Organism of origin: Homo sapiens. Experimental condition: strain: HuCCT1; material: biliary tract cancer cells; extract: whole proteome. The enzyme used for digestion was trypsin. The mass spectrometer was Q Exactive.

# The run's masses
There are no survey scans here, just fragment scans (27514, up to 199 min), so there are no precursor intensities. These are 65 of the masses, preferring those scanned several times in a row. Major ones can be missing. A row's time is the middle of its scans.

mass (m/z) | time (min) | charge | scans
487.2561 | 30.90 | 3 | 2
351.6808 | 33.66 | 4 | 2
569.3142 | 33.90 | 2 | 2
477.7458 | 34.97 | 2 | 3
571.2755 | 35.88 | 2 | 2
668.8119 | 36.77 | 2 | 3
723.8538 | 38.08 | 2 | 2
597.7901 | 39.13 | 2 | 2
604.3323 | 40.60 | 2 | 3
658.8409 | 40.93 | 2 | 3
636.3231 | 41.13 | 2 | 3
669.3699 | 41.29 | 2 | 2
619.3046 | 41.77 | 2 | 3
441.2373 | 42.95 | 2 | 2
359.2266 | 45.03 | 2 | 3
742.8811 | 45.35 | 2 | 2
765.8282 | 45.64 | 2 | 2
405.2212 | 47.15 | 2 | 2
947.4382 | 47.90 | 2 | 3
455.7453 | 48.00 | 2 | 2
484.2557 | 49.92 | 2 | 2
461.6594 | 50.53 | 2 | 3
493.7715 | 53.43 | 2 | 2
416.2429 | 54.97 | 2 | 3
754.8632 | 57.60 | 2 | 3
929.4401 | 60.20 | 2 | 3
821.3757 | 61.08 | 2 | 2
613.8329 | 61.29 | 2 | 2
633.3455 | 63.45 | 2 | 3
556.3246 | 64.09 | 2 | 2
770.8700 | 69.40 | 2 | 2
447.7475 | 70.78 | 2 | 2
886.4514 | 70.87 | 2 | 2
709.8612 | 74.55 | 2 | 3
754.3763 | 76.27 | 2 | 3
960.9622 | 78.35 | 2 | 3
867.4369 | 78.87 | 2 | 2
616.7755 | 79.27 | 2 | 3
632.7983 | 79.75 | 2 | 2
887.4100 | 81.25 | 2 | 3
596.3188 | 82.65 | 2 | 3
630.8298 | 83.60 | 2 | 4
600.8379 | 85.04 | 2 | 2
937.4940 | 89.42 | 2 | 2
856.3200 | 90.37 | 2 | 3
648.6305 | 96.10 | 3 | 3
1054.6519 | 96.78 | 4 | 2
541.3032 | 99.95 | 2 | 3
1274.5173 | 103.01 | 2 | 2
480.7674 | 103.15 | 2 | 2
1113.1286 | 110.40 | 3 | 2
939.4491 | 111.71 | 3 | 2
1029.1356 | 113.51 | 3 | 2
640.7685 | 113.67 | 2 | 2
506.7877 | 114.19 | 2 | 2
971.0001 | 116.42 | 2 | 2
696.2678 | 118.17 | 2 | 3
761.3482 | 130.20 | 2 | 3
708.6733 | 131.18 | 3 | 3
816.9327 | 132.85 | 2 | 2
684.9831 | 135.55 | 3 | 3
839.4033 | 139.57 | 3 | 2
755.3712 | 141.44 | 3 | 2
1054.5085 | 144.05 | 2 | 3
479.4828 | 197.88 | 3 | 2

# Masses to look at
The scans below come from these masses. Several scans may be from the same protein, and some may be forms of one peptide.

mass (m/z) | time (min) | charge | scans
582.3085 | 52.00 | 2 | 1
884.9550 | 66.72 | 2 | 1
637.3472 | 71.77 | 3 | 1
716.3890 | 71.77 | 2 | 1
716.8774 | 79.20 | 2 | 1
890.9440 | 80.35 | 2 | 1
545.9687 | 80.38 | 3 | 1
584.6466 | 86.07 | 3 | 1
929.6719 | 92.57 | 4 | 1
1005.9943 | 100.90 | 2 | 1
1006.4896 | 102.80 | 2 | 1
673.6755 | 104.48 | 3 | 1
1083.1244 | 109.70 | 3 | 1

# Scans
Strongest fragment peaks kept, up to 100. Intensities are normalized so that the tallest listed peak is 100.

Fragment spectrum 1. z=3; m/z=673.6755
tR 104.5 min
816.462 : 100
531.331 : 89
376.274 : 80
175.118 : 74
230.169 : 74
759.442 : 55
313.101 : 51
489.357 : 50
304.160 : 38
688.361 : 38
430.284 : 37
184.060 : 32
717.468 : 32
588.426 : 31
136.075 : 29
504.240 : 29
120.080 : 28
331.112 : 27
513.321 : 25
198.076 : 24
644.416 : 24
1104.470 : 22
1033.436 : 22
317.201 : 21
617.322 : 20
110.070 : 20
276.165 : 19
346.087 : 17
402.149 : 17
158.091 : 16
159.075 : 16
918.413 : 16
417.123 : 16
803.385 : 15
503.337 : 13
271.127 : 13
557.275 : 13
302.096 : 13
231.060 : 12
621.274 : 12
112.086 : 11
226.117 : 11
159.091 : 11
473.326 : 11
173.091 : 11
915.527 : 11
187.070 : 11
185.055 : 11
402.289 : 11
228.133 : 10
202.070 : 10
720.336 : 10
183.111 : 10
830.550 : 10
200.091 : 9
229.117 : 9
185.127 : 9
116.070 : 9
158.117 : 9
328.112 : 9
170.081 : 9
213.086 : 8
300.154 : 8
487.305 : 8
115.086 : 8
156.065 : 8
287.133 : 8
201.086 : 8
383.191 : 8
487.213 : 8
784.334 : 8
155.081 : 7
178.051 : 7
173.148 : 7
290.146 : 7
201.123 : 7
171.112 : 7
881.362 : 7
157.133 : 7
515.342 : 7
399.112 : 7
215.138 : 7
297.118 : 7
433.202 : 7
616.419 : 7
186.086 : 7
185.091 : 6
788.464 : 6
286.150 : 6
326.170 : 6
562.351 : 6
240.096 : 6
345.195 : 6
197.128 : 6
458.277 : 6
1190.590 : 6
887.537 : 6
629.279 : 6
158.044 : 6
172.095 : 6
Plausible peptides:
- (tmt)-SLTIN(deam)GVADDDALAEER: 99%
Fragment assignments:
immonium R-NH3 112.086
internal AL-CO 157.133
y1-NH3 158.091
internal AD-CO 159.075
internal VA 171.112
internal AE-CO 173.091
y1 175.118
internal AL 185.127
internal AD 187.070
internal LT-H2O 197.128
internal AE 201.086
internal IN(deam)-CO 201.123
internal LT 215.138
internal GVA 228.133
internal IN(deam) 229.117
cleaved tag 230.169
internal DD 231.060
y2-H2O 286.150
y2-NH3 287.133
internal DAL 300.154
internal ADD 302.096
y2 304.160
b1 317.201
internal DDD 346.087
a2 402.289
internal ADDD 417.123
b2 430.284
y3 433.202
y4-NH3 487.213
a3 503.337
y4 504.240
b3-H2O 513.321
b3 531.331
a4 616.419
y5 617.322
b4 644.416
y6 688.361
b5 759.442
a6 788.464
y7 803.385
b6 816.462
a7 887.537
b7 915.527
y8 918.413
y9 1033.436
y10 1104.470

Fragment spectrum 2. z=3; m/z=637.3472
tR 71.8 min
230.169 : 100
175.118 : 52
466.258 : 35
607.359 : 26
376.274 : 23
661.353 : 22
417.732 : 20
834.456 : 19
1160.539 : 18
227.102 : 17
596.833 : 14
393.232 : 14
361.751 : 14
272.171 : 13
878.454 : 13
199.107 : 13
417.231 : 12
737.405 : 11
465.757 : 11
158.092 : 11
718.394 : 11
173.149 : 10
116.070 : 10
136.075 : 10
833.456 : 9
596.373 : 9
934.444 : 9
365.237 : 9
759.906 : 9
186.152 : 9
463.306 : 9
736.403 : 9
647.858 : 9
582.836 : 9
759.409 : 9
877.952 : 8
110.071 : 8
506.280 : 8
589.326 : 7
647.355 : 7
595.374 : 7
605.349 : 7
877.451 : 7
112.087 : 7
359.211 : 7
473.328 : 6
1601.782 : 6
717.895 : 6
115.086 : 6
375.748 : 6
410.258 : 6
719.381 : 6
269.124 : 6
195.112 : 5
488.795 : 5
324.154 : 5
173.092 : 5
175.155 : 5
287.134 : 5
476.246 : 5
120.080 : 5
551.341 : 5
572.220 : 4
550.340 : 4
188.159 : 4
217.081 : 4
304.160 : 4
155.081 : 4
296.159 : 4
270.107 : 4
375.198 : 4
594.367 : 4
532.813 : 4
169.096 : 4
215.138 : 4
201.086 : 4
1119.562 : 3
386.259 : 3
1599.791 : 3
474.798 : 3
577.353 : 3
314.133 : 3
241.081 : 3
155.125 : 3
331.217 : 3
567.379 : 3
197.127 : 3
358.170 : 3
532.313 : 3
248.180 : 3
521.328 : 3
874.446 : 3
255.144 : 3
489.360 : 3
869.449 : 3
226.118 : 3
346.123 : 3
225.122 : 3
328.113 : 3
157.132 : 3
Plausible peptides:
- (tmt)-YK(tmt)PESEELTAER: 99%
Fragment assignments:
immonium R-NH3 112.087
immonium Y 136.075
y1-NH3 158.092
y1 175.118
cleaved tag 230.169
y2-NH3 287.134
y2 304.160
internal PES 314.133
internal ESE-H2O 328.113
internal ESE 346.123
y3-NH3 358.170
a1 365.237
y3 375.198
b2²⁺ 375.748
b1 393.232
y4 476.246
b4²⁺ 488.795
b5²⁺ 532.313
b5²⁺ 13C 532.813
internal PESEE 572.220
y5 589.326
b6²⁺ 596.833
b7²⁺ 661.353
b8²⁺ 717.895
y11²⁺ 759.409
b9-NH3²⁺ 759.906
y8 934.444
y10 1160.539

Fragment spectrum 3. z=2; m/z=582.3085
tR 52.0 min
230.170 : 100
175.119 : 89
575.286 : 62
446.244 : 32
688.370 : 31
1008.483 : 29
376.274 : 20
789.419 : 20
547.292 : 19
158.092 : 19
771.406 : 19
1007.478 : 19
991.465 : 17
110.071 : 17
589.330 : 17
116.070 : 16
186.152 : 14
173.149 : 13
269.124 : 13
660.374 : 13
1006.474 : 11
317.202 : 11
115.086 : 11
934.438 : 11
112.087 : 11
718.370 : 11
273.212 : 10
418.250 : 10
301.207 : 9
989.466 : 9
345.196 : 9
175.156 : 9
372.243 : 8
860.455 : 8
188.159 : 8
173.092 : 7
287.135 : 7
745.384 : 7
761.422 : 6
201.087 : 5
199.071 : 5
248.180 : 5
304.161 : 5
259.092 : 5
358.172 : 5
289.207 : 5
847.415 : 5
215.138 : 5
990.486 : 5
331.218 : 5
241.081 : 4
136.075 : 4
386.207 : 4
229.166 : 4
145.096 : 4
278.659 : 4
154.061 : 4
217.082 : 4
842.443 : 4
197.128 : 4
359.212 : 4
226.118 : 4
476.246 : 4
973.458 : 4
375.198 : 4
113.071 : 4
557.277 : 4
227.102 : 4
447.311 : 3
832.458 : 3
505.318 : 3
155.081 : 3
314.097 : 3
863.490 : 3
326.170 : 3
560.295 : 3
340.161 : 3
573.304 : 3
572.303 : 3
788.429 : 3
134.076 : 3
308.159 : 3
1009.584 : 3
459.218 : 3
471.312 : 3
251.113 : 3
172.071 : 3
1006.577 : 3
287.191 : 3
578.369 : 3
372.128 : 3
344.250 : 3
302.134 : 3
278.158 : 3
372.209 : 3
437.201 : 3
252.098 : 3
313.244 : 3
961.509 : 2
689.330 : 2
Relative to scan 2, this peptide measures about 746.42 Da lighter. The peaks in common include that scan's y1, y2, y3, y4 and y5.
Plausible peptides:
- (tmt)-SEELTAER: 99%
Fragment assignments:
immonium R-NH3 112.087
internal TA-CO 145.096
internal TA-H2O 155.081
y1-NH3 158.092
internal TA 173.092
y1 175.119
internal LT-H2O 197.128
internal AE 201.087
internal LT 215.138
cleaved tag 230.170
internal EE-H2O 241.081
internal EE 259.092
y2-NH3 287.135
a1 289.207
internal TAE 302.134
y2 304.161
b1 317.202
y3-NH3 358.172
y3 375.198
a2 418.250
b2 446.244
y4-NH3 459.218
y4 476.246
a3 547.292
b3-H2O 557.277
y5-NH3 572.303
p-H2O²⁺ 573.304
b3 575.286
y5 589.330
a4 660.374
b4 688.370
y6 718.370
a5 761.422
b5-H2O 771.406
b5 789.419
a6 832.458
b6-H2O 842.443
y7 847.415
b6 860.455

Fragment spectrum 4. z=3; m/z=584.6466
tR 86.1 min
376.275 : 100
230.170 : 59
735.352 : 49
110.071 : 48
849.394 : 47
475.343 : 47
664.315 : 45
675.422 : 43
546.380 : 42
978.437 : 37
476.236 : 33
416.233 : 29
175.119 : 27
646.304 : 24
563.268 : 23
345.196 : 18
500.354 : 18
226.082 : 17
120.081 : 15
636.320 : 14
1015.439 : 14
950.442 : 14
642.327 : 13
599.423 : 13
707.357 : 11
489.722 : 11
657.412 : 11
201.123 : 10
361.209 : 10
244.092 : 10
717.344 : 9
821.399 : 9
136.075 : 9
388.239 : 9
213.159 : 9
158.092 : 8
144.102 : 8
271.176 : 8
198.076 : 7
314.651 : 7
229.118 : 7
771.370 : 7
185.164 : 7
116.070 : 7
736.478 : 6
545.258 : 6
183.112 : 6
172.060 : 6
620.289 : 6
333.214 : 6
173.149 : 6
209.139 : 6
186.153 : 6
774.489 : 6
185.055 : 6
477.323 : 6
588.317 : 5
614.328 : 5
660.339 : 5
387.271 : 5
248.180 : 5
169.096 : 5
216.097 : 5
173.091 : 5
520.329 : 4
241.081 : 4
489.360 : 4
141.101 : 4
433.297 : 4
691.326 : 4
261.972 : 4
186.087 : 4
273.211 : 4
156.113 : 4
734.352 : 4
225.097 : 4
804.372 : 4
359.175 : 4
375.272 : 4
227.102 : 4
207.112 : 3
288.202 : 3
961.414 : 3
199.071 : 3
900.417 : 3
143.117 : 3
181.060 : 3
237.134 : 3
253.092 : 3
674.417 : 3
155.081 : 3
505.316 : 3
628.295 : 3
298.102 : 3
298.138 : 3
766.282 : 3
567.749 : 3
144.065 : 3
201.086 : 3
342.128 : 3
Plausible peptides:
- (tmt)-MDSTANEVEAVK(tmt): 99%
Fragment assignments:
internal TA-H2O 155.081
internal AN-CO 158.092
internal TA 173.091
internal AN 186.087
internal EA 201.086
internal EV-CO 201.123
internal NE-CO 216.097
internal NE-H2O 226.082
internal EV 229.118
cleaved tag 230.170
internal NE 244.092
a1 333.214
b1 361.209
y1 376.275
y2 475.343
b2 476.236
b3-H2O 545.258
y3 546.380
b3 563.268
a4 636.320
b4-H2O 646.304
y4-H2O 657.412
b4 664.315
y4 675.422
a5 707.357
b5-H2O 717.344
b5 735.352
y5 774.489
a6 821.399
b6 849.394
a7 950.442
b7-NH3 961.414
b7 978.437

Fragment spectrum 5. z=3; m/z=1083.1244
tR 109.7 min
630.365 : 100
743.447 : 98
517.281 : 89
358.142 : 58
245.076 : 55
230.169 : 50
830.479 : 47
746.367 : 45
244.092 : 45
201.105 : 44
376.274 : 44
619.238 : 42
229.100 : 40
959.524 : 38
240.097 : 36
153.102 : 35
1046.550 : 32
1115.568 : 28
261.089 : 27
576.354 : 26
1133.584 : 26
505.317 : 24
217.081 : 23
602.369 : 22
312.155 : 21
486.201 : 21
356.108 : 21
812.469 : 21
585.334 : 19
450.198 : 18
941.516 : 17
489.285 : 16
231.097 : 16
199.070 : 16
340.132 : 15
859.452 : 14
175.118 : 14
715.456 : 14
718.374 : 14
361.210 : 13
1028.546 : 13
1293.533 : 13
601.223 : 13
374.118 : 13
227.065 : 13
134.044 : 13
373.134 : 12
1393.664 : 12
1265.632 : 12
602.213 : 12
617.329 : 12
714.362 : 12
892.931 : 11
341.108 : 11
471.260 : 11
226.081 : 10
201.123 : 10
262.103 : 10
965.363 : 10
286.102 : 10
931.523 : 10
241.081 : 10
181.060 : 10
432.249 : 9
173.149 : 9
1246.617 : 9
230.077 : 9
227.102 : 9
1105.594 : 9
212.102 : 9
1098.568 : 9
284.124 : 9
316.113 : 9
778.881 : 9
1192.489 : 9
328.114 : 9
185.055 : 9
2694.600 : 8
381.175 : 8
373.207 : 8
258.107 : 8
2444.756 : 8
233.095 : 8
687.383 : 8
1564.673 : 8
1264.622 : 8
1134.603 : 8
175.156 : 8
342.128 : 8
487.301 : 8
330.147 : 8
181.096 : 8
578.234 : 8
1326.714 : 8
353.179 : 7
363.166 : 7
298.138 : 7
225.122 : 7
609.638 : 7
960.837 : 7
Plausible peptides:
- (tmt)-TGEILSESSM(ox)ENDDEATEVTDEPMEQD via the M+1 peak: 85%
- anything else: 15%
Fragment assignments:
y1 134.044
cleaved tag 230.169
y2-H2O 244.092
y2-NH3 245.076
y2 262.103
internal DEA 316.113
internal EPM-H2O 340.132
internal DEP 342.128
internal EPM 358.142
y3-H2O 373.134
y3-NH3 374.118
internal PMEQ 486.201
a3 489.285
b3 517.281
y5-H2O 601.223
y5-NH3 602.213
a4 602.369
y5 619.238
b4 630.365
a5 715.456
b5 743.447
b6-H2O 812.469
b6 830.479
a7 931.523
b7-H2O 941.516
b7 959.524
b8-H2O 1028.546
b8 1046.550
a9 1105.594
b9-H2O 1115.568
b9 1133.584

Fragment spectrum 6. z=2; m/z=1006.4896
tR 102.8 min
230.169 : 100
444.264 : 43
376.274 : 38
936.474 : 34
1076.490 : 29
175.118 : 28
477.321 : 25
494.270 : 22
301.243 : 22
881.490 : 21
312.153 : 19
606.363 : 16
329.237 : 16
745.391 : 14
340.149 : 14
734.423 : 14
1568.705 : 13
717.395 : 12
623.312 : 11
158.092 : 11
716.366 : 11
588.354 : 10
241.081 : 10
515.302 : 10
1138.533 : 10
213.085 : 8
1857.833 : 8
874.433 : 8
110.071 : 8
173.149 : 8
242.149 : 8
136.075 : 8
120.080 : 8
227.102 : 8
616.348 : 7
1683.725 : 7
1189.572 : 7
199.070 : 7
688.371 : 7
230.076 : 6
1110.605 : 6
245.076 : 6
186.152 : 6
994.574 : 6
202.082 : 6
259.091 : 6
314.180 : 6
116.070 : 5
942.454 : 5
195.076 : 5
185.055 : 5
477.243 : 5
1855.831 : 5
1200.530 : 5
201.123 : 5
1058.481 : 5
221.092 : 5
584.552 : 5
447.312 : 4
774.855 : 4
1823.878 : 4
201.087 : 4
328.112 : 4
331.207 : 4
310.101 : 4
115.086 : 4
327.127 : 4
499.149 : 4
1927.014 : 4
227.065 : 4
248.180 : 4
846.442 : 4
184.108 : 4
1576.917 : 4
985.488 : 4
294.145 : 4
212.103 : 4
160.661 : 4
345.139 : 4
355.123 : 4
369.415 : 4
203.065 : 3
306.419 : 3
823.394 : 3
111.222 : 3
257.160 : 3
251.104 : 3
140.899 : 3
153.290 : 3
Plausible peptides:
- (tmt)-VDATEESDLAQ(deam)Q(deam)YGVR: 98%
Fragment assignments:
immonium Y 136.075
y1-NH3 158.092
y1 175.118
cleaved tag 230.169
y2-NH3 257.160
a1 301.243
y3-NH3 314.180
b1 329.237
y3 331.207
b2 444.264
y4-NH3 477.243
y4 494.270
b3 515.302
a4 588.354
b4 616.348
y5 623.312
a5 717.395
b5 745.391
y7 823.394
a6 846.442
b6 874.433
y8 936.474
b8-H2O 1058.481
b8 1076.490
y10 1138.533
b9 1189.572
y14 1568.705
y15 1683.725

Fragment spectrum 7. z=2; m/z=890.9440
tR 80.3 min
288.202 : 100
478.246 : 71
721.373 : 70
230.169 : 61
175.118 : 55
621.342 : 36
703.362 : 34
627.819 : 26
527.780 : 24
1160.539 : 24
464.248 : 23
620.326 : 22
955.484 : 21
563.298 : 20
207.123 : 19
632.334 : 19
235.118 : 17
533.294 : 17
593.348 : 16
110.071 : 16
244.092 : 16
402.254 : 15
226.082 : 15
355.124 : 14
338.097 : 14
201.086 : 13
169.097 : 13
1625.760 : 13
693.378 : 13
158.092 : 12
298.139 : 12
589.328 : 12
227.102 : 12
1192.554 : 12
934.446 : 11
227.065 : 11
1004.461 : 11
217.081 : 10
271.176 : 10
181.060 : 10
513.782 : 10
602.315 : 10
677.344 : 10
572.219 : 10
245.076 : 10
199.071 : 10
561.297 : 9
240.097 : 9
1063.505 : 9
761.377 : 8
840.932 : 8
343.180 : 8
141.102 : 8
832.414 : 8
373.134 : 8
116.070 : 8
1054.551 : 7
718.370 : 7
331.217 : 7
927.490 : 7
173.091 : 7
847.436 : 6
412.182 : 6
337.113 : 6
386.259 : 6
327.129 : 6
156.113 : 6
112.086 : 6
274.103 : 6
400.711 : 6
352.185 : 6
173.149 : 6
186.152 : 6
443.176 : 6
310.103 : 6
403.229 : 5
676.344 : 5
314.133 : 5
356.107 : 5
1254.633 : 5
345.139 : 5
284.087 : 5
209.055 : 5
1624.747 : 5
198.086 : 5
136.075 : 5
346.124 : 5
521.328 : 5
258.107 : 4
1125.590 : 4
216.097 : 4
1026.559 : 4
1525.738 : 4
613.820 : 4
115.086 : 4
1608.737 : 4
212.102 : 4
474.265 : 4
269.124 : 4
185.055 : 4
Plausible peptides:
- (tmt)-YK(succ)PESEELTAER: 40%
- anything else: 60%
Fragment assignments:
immonium R-NH3 112.086
immonium Y 136.075
y1-NH3 158.092
y1 175.118
cleaved tag 230.169
y5 589.328
a2 593.348
b2 621.342
y6 718.370
b4 847.436
y8 934.446
b6 1063.505
y10 1160.539
b7 1192.554

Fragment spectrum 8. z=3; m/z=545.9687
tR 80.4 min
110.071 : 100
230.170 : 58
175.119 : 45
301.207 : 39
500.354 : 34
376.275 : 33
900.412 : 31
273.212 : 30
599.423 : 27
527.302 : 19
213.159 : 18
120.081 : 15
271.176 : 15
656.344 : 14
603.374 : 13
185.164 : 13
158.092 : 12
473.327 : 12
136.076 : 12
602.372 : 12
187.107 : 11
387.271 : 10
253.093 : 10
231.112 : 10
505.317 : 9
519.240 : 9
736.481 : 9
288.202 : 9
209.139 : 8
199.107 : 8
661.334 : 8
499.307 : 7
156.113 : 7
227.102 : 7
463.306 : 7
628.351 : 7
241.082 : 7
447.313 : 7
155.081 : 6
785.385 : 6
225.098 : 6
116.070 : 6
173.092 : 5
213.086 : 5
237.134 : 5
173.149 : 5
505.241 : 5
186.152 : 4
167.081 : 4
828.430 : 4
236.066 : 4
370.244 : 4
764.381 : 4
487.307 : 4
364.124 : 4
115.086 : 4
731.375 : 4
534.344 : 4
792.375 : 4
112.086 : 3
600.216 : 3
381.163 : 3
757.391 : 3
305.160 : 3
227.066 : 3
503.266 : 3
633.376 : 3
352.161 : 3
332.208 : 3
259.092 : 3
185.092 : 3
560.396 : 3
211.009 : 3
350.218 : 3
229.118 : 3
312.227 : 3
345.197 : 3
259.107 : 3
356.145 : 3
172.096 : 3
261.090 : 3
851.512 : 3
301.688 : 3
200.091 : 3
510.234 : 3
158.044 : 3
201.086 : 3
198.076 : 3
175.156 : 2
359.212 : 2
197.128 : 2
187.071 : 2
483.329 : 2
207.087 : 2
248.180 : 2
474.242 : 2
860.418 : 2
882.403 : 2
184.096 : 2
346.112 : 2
Plausible peptides:
- (tmt)-APEEEDHVLVLR: 99%
Fragment assignments:
immonium H 110.071
immonium R-NH3 112.086
y1-NH3 158.092
y1 175.119
internal VL-CO 185.164
internal PE-CO 199.107
internal HV-CO 209.139
internal VL 213.159
internal DH-CO 225.098
internal PE 227.102
cleaved tag 230.170
internal HV 237.134
internal EE-H2O 241.082
internal DH 253.093
internal EE 259.092
y2-NH3 271.176
a1 273.212
y2 288.202
b1 301.207
internal VLV 312.227
internal HVL 350.218
internal DHV 352.161
internal PEE 356.145
y3-NH3 370.244
y3 387.271
y4-NH3 483.329
a3 499.307
y4 500.354
b7-H2O²⁺ 510.234
b7²⁺ 519.240
b3 527.302
y5 599.423
internal PEEED 600.216
a4 628.351
b4 656.344
y6 736.481
a5 757.391
b5 785.385
y7 851.512
b6-H2O 882.403
b6 900.412

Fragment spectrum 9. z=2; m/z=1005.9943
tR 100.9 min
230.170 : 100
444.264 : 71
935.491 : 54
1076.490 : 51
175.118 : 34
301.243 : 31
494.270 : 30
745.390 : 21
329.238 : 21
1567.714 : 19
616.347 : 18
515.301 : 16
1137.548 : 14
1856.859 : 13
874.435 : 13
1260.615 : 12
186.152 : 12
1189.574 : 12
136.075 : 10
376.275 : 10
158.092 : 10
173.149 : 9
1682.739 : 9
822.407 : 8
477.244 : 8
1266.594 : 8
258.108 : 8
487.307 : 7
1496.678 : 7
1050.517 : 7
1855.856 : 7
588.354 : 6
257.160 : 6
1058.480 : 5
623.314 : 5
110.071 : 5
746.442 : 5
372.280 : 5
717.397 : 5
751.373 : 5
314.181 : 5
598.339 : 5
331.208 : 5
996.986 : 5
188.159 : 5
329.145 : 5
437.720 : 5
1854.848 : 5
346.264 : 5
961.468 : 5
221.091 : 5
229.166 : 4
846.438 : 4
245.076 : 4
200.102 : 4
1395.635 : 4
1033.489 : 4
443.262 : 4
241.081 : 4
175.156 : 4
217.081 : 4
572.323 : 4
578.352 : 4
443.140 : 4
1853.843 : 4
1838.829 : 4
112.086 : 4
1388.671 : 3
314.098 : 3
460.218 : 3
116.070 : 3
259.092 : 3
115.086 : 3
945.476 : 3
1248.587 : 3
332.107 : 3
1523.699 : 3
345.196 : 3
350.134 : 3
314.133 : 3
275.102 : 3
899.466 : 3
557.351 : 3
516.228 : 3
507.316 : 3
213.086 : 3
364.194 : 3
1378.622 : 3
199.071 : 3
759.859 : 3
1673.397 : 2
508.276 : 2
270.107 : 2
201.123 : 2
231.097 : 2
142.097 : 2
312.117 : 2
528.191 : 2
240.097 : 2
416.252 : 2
Against scan 6, this peptide measures about 0.99 Da lighter. Shared peaks include scan 6's b5, b6, b8, b9, y1, y3, y4 and y5. Shifted by that mass: scan 6's y7 to 822.407, y8 to 935.491, y10 to 1137.548, y14 to 1567.714, y15 to 1682.739.
Plausible peptides:
- (tmt)-VDATEESDLAQQ(deam)YGVR: 99%
Fragment assignments:
immonium R-NH3 112.086
immonium Y 136.075
y1-NH3 158.092
y1 175.118
internal ES-H2O 199.071
internal AQ 200.102
internal TE-H2O 213.086
internal ES 217.081
internal YG 221.091
cleaved tag 230.170
internal TE 231.097
internal EE-H2O 241.081
y2-NH3 257.160
internal QQ(deam) 258.108
internal EE 259.092
a1 301.243
internal ESD-H2O 314.098
y3-NH3 314.181
internal AQQ(deam) 329.145
b1 329.238
y3 331.208
internal ESD 332.107
internal Q(deam)YG 350.134
b2 444.264
y4-NH3 477.244
a3 487.307
y4 494.270
b3 515.301
a4 588.354
b4-H2O 598.339
b4 616.347
y5 623.314
a5 717.397
b5 745.390
y6 751.373
y7 822.407
a6 846.438
b6 874.435
y8 935.491
b7 961.468
p-H2O²⁺ 996.986
y9-NH3 1033.489
y9 1050.517
b8-H2O 1058.480
b8 1076.490
y10 1137.548
b9 1189.574
y11-H2O 1248.587
b10 1260.615
y11 1266.594
b11 1388.671
y12 1395.635
y13 1496.678
y14 1567.714
y15 1682.739

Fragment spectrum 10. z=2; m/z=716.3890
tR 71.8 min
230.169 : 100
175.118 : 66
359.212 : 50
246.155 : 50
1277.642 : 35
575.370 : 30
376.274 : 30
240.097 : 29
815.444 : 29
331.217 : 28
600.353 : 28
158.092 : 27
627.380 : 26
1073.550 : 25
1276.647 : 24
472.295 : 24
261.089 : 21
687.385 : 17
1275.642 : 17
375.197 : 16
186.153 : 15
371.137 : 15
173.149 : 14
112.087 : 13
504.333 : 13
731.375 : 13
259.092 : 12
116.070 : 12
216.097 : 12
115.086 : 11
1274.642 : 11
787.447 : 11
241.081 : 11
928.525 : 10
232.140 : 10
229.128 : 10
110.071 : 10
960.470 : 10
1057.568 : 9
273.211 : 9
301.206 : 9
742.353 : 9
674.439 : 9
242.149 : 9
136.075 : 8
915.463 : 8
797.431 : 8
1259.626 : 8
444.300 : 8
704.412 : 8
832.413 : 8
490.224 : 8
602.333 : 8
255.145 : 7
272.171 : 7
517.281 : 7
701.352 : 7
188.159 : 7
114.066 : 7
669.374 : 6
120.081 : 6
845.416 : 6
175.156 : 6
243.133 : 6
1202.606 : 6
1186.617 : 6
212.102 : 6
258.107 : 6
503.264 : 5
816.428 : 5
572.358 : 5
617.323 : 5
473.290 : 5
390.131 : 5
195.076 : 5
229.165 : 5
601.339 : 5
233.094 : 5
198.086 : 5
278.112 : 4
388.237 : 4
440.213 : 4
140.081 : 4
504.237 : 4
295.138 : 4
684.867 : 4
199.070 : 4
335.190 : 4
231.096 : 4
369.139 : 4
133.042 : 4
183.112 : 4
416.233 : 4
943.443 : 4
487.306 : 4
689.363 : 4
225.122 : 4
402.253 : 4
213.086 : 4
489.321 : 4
Plausible peptides:
- (tmt)-ELQSQIQ(deam)EAR: 99%
Fragment assignments:
immonium R-NH3 112.087
y1-NH3 158.092
y1 175.118
y2-NH3 229.128
cleaved tag 230.169
y2 246.155
a1 331.217
b1 359.212
y3 375.197
a2 444.300
b2 472.295
y4 504.237
a3 572.358
b3 600.353
y5 617.323
b4-H2O 669.374
b4 687.385
a5 787.447
b5-H2O 797.431
b5 815.444
y7 832.413
b6 928.525
y8-NH3 943.443
y8 960.470
b7 1057.568
y9 1073.550
b8 1186.617

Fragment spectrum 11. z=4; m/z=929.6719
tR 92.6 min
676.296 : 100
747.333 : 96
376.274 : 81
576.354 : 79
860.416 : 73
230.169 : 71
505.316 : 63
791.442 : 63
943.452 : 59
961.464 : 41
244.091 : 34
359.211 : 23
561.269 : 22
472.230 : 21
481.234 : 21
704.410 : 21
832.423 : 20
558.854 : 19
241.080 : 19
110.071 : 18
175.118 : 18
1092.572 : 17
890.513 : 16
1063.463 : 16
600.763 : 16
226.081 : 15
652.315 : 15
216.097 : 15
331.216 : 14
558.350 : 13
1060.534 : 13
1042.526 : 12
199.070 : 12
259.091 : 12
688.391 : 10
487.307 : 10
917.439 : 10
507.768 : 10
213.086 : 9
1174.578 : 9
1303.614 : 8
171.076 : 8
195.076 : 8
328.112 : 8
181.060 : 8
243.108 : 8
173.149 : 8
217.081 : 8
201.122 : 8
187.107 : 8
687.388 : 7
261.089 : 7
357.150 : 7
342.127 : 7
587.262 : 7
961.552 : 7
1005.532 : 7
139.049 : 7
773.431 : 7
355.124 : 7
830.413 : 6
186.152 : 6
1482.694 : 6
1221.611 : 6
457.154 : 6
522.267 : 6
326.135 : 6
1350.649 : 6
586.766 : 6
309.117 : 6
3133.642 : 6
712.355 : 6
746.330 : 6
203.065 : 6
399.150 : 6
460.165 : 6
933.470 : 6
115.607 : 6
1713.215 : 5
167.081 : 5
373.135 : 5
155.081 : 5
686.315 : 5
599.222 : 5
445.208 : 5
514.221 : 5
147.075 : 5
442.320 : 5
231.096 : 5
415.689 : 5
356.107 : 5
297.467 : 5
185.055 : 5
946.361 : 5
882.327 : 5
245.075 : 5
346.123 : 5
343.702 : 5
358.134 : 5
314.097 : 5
Plausible peptides:
- (tmt)-ESDDALTVNEETSEENNQMEESDVSQAEK(tmt): 99%
Fragment assignments:
internal SD-H2O 185.055
internal VS 187.107
internal SE-H2O 199.070
internal TV 201.122
internal SD 203.065
internal ET-H2O 213.086
internal SQ 216.097
internal SE 217.081
internal NE-H2O 226.081
cleaved tag 230.169
internal ET 231.096
internal EE-H2O 241.080
internal NQ 243.108
internal NE 244.091
internal EE 259.091
internal ME 261.089
internal SEE-H2O 328.112
a1 331.216
y4-H2O²⁺ 343.702
internal SEE 346.123
internal NEE-H2O 355.124
internal NNQ 357.150
internal ENN 358.134
b1 359.211
internal NEE 373.135
y1 376.274
internal SEEN 460.165
y2-H2O 487.307
y2 505.316
b3 561.269
y3 576.354
b4 676.296
y4-NH3 687.388
y4 704.410
b5 747.333
y5-H2O 773.431
y5 791.442
a6 832.423
b6 860.416
y6 890.513
a7 933.470
b7-H2O 943.452
b7 961.464
y7 1005.532
b8-H2O 1042.526
b8 1060.534
y8 1092.572
b9 1174.578
y9 1221.611
b10 1303.614
y10 1350.649

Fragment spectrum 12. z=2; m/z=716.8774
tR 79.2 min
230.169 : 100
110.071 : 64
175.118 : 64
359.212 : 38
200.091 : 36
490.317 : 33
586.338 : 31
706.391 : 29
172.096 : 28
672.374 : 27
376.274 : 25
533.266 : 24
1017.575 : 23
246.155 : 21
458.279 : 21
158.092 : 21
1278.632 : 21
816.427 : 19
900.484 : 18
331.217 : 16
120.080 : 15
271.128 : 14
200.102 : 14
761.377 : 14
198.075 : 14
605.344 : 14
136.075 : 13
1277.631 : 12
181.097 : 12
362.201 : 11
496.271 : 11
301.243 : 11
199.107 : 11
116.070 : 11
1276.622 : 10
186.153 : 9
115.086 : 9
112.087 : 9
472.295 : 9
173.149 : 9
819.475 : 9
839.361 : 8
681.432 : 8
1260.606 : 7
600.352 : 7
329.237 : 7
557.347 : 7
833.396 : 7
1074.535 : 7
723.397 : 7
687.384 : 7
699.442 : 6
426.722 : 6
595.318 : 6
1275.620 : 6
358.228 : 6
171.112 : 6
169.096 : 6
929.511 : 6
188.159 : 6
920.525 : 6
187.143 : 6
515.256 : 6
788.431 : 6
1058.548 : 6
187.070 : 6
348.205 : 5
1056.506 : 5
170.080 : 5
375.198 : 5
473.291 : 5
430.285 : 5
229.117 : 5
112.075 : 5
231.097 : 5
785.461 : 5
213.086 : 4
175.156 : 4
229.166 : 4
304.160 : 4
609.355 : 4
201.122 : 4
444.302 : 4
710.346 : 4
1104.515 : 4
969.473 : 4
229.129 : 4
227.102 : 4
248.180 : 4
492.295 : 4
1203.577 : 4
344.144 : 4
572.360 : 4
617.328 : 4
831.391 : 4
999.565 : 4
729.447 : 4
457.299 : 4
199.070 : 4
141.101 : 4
Against scan 10, the neutral mass is about 0.98 Da heavier. Recurring here: scan 10's b1, b2, b3, b4, y1, y2, y3 and y5. Shifted by that mass: that scan's b5 to 816.427, b6 to 929.511, b7 to 1058.548, y7 to 833.396, y9 to 1074.535.
Plausible peptides:
- (tmt)-ELQSQ(deam)IQ(deam)EAR: 99%
Fragment assignments:
immonium R-NH3 112.087
y1-NH3 158.092
y1 175.118
y2-NH3 229.129
cleaved tag 230.169
y2 246.155
a1 331.217
b1 359.212
y3 375.198
a2 444.302
b2 472.295
a3 572.360
b3 600.352
y5 617.328
b4 687.384
a5 788.431
b5 816.427
y7 833.396
b6 929.511
b7 1058.548
y9 1074.535

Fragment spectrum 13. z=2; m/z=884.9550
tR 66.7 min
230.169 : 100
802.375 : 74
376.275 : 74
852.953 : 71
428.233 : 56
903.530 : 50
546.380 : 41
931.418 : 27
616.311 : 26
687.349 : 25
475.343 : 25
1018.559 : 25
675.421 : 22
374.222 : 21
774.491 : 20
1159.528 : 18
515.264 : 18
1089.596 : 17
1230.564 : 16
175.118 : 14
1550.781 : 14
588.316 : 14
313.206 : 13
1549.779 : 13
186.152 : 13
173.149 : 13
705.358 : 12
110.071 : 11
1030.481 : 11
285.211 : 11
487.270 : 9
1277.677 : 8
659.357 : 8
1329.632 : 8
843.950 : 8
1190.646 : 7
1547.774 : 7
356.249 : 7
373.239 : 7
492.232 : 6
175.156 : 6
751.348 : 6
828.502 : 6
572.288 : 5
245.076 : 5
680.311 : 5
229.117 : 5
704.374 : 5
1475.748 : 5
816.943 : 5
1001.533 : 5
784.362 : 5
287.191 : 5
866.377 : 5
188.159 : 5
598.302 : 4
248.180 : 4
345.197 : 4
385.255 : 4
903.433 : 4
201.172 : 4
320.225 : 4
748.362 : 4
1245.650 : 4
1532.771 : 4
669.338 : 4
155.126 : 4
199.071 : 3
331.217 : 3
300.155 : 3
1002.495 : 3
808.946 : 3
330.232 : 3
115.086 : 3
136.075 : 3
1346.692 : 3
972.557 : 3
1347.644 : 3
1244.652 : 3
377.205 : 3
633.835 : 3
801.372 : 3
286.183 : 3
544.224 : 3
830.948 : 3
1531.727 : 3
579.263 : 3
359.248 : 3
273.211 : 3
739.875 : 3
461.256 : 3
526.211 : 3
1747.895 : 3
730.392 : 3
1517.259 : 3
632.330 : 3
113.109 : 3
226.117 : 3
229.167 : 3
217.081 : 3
Relative to scan 4, this peptide measures about 16.98 Da heavier. The peaks in common include that scan's y1, y2, y3, y4 and y5. Moved by the same mass: scan 4's b6 to 866.377.
Plausible peptides:
- (tmt)-M(ox)DSTAN(deam)EVEAVK(tmt): 99%
Fragment assignments:
cleaved tag 230.169
internal VEA 300.155
y1-NH3 359.248
y1 376.275
b1 377.205
b2-CH4SO 428.233
y2 475.343
b2 492.232
b3-CH4SO 515.264
y3 546.380
b3 579.263
b4-CH4SO 616.311
y4 675.421
b4 680.311
b5-CH4SO 687.349
b5 751.348
y5 774.491
b6-CH4SO 802.375
p-CH4SO²⁺ 852.953
b6 866.377
y6 903.530
b7-CH4SO 931.418
y7-NH3 1001.533
y7 1018.559
b8-CH4SO 1030.481
y8 1089.596
b9-CH4SO 1159.528
y9 1190.646
b10-CH4SO 1230.564
y10 1277.677
b11-CH4SO 1329.632

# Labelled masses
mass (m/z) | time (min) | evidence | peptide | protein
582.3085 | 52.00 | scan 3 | (tmt)-SEELTAER | P4HB
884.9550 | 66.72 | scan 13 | (tmt)-M(ox)DSTAN(deam)EVEAVK(tmt) | P4HB
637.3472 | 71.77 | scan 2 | (tmt)-YK(tmt)PESEELTAER | P4HB
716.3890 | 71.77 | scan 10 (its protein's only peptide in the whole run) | (tmt)-ELQSQIQ(deam)EAR | DPM3 (rests on one peptide)
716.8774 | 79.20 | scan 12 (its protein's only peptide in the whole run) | (tmt)-ELQSQ(deam)IQ(deam)EAR | DPM3 (rests on one peptide)
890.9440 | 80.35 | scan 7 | (tmt)-YK(succ)PESEELTAER (only a guess) | P4HB, if the peptide is right
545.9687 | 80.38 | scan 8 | (tmt)-APEEEDHVLVLR | P4HB
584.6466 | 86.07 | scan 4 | (tmt)-MDSTANEVEAVK(tmt) | P4HB
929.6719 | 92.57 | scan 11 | (tmt)-ESDDALTVNEETSEENNQMEESDVSQAEK(tmt) | PPP4R2
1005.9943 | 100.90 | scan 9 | (tmt)-VDATEESDLAQQ(deam)YGVR | P4HB
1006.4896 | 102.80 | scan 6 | (tmt)-VDATEESDLAQ(deam)Q(deam)YGVR | P4HB
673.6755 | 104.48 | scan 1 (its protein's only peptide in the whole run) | (tmt)-SLTIN(deam)GVADDDALAEER | DNAJB6 (rests on one peptide)
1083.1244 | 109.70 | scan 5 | (tmt)-TGEILSESSM(ox)ENDDEATEVTDEPMEQD via the M+1 peak | PPP4R2

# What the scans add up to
- Scans 2, 3, 4, 6, 8, 9 and 13: 5 peptides of Protein disulfide-isomerase (P4HB, P07237). These scans cover residues 19-30, 82-97, 327-338 and 425-436 of its 508 residues. Scan 7 may belong here too.
- Scans 5 and 11: 2 peptides of Serine/threonine-protein phosphatase 4 regulatory subunit 2 (PPP4R2, Q9NY27). These scans cover residues 328-356 and 391-417 of its 417 residues.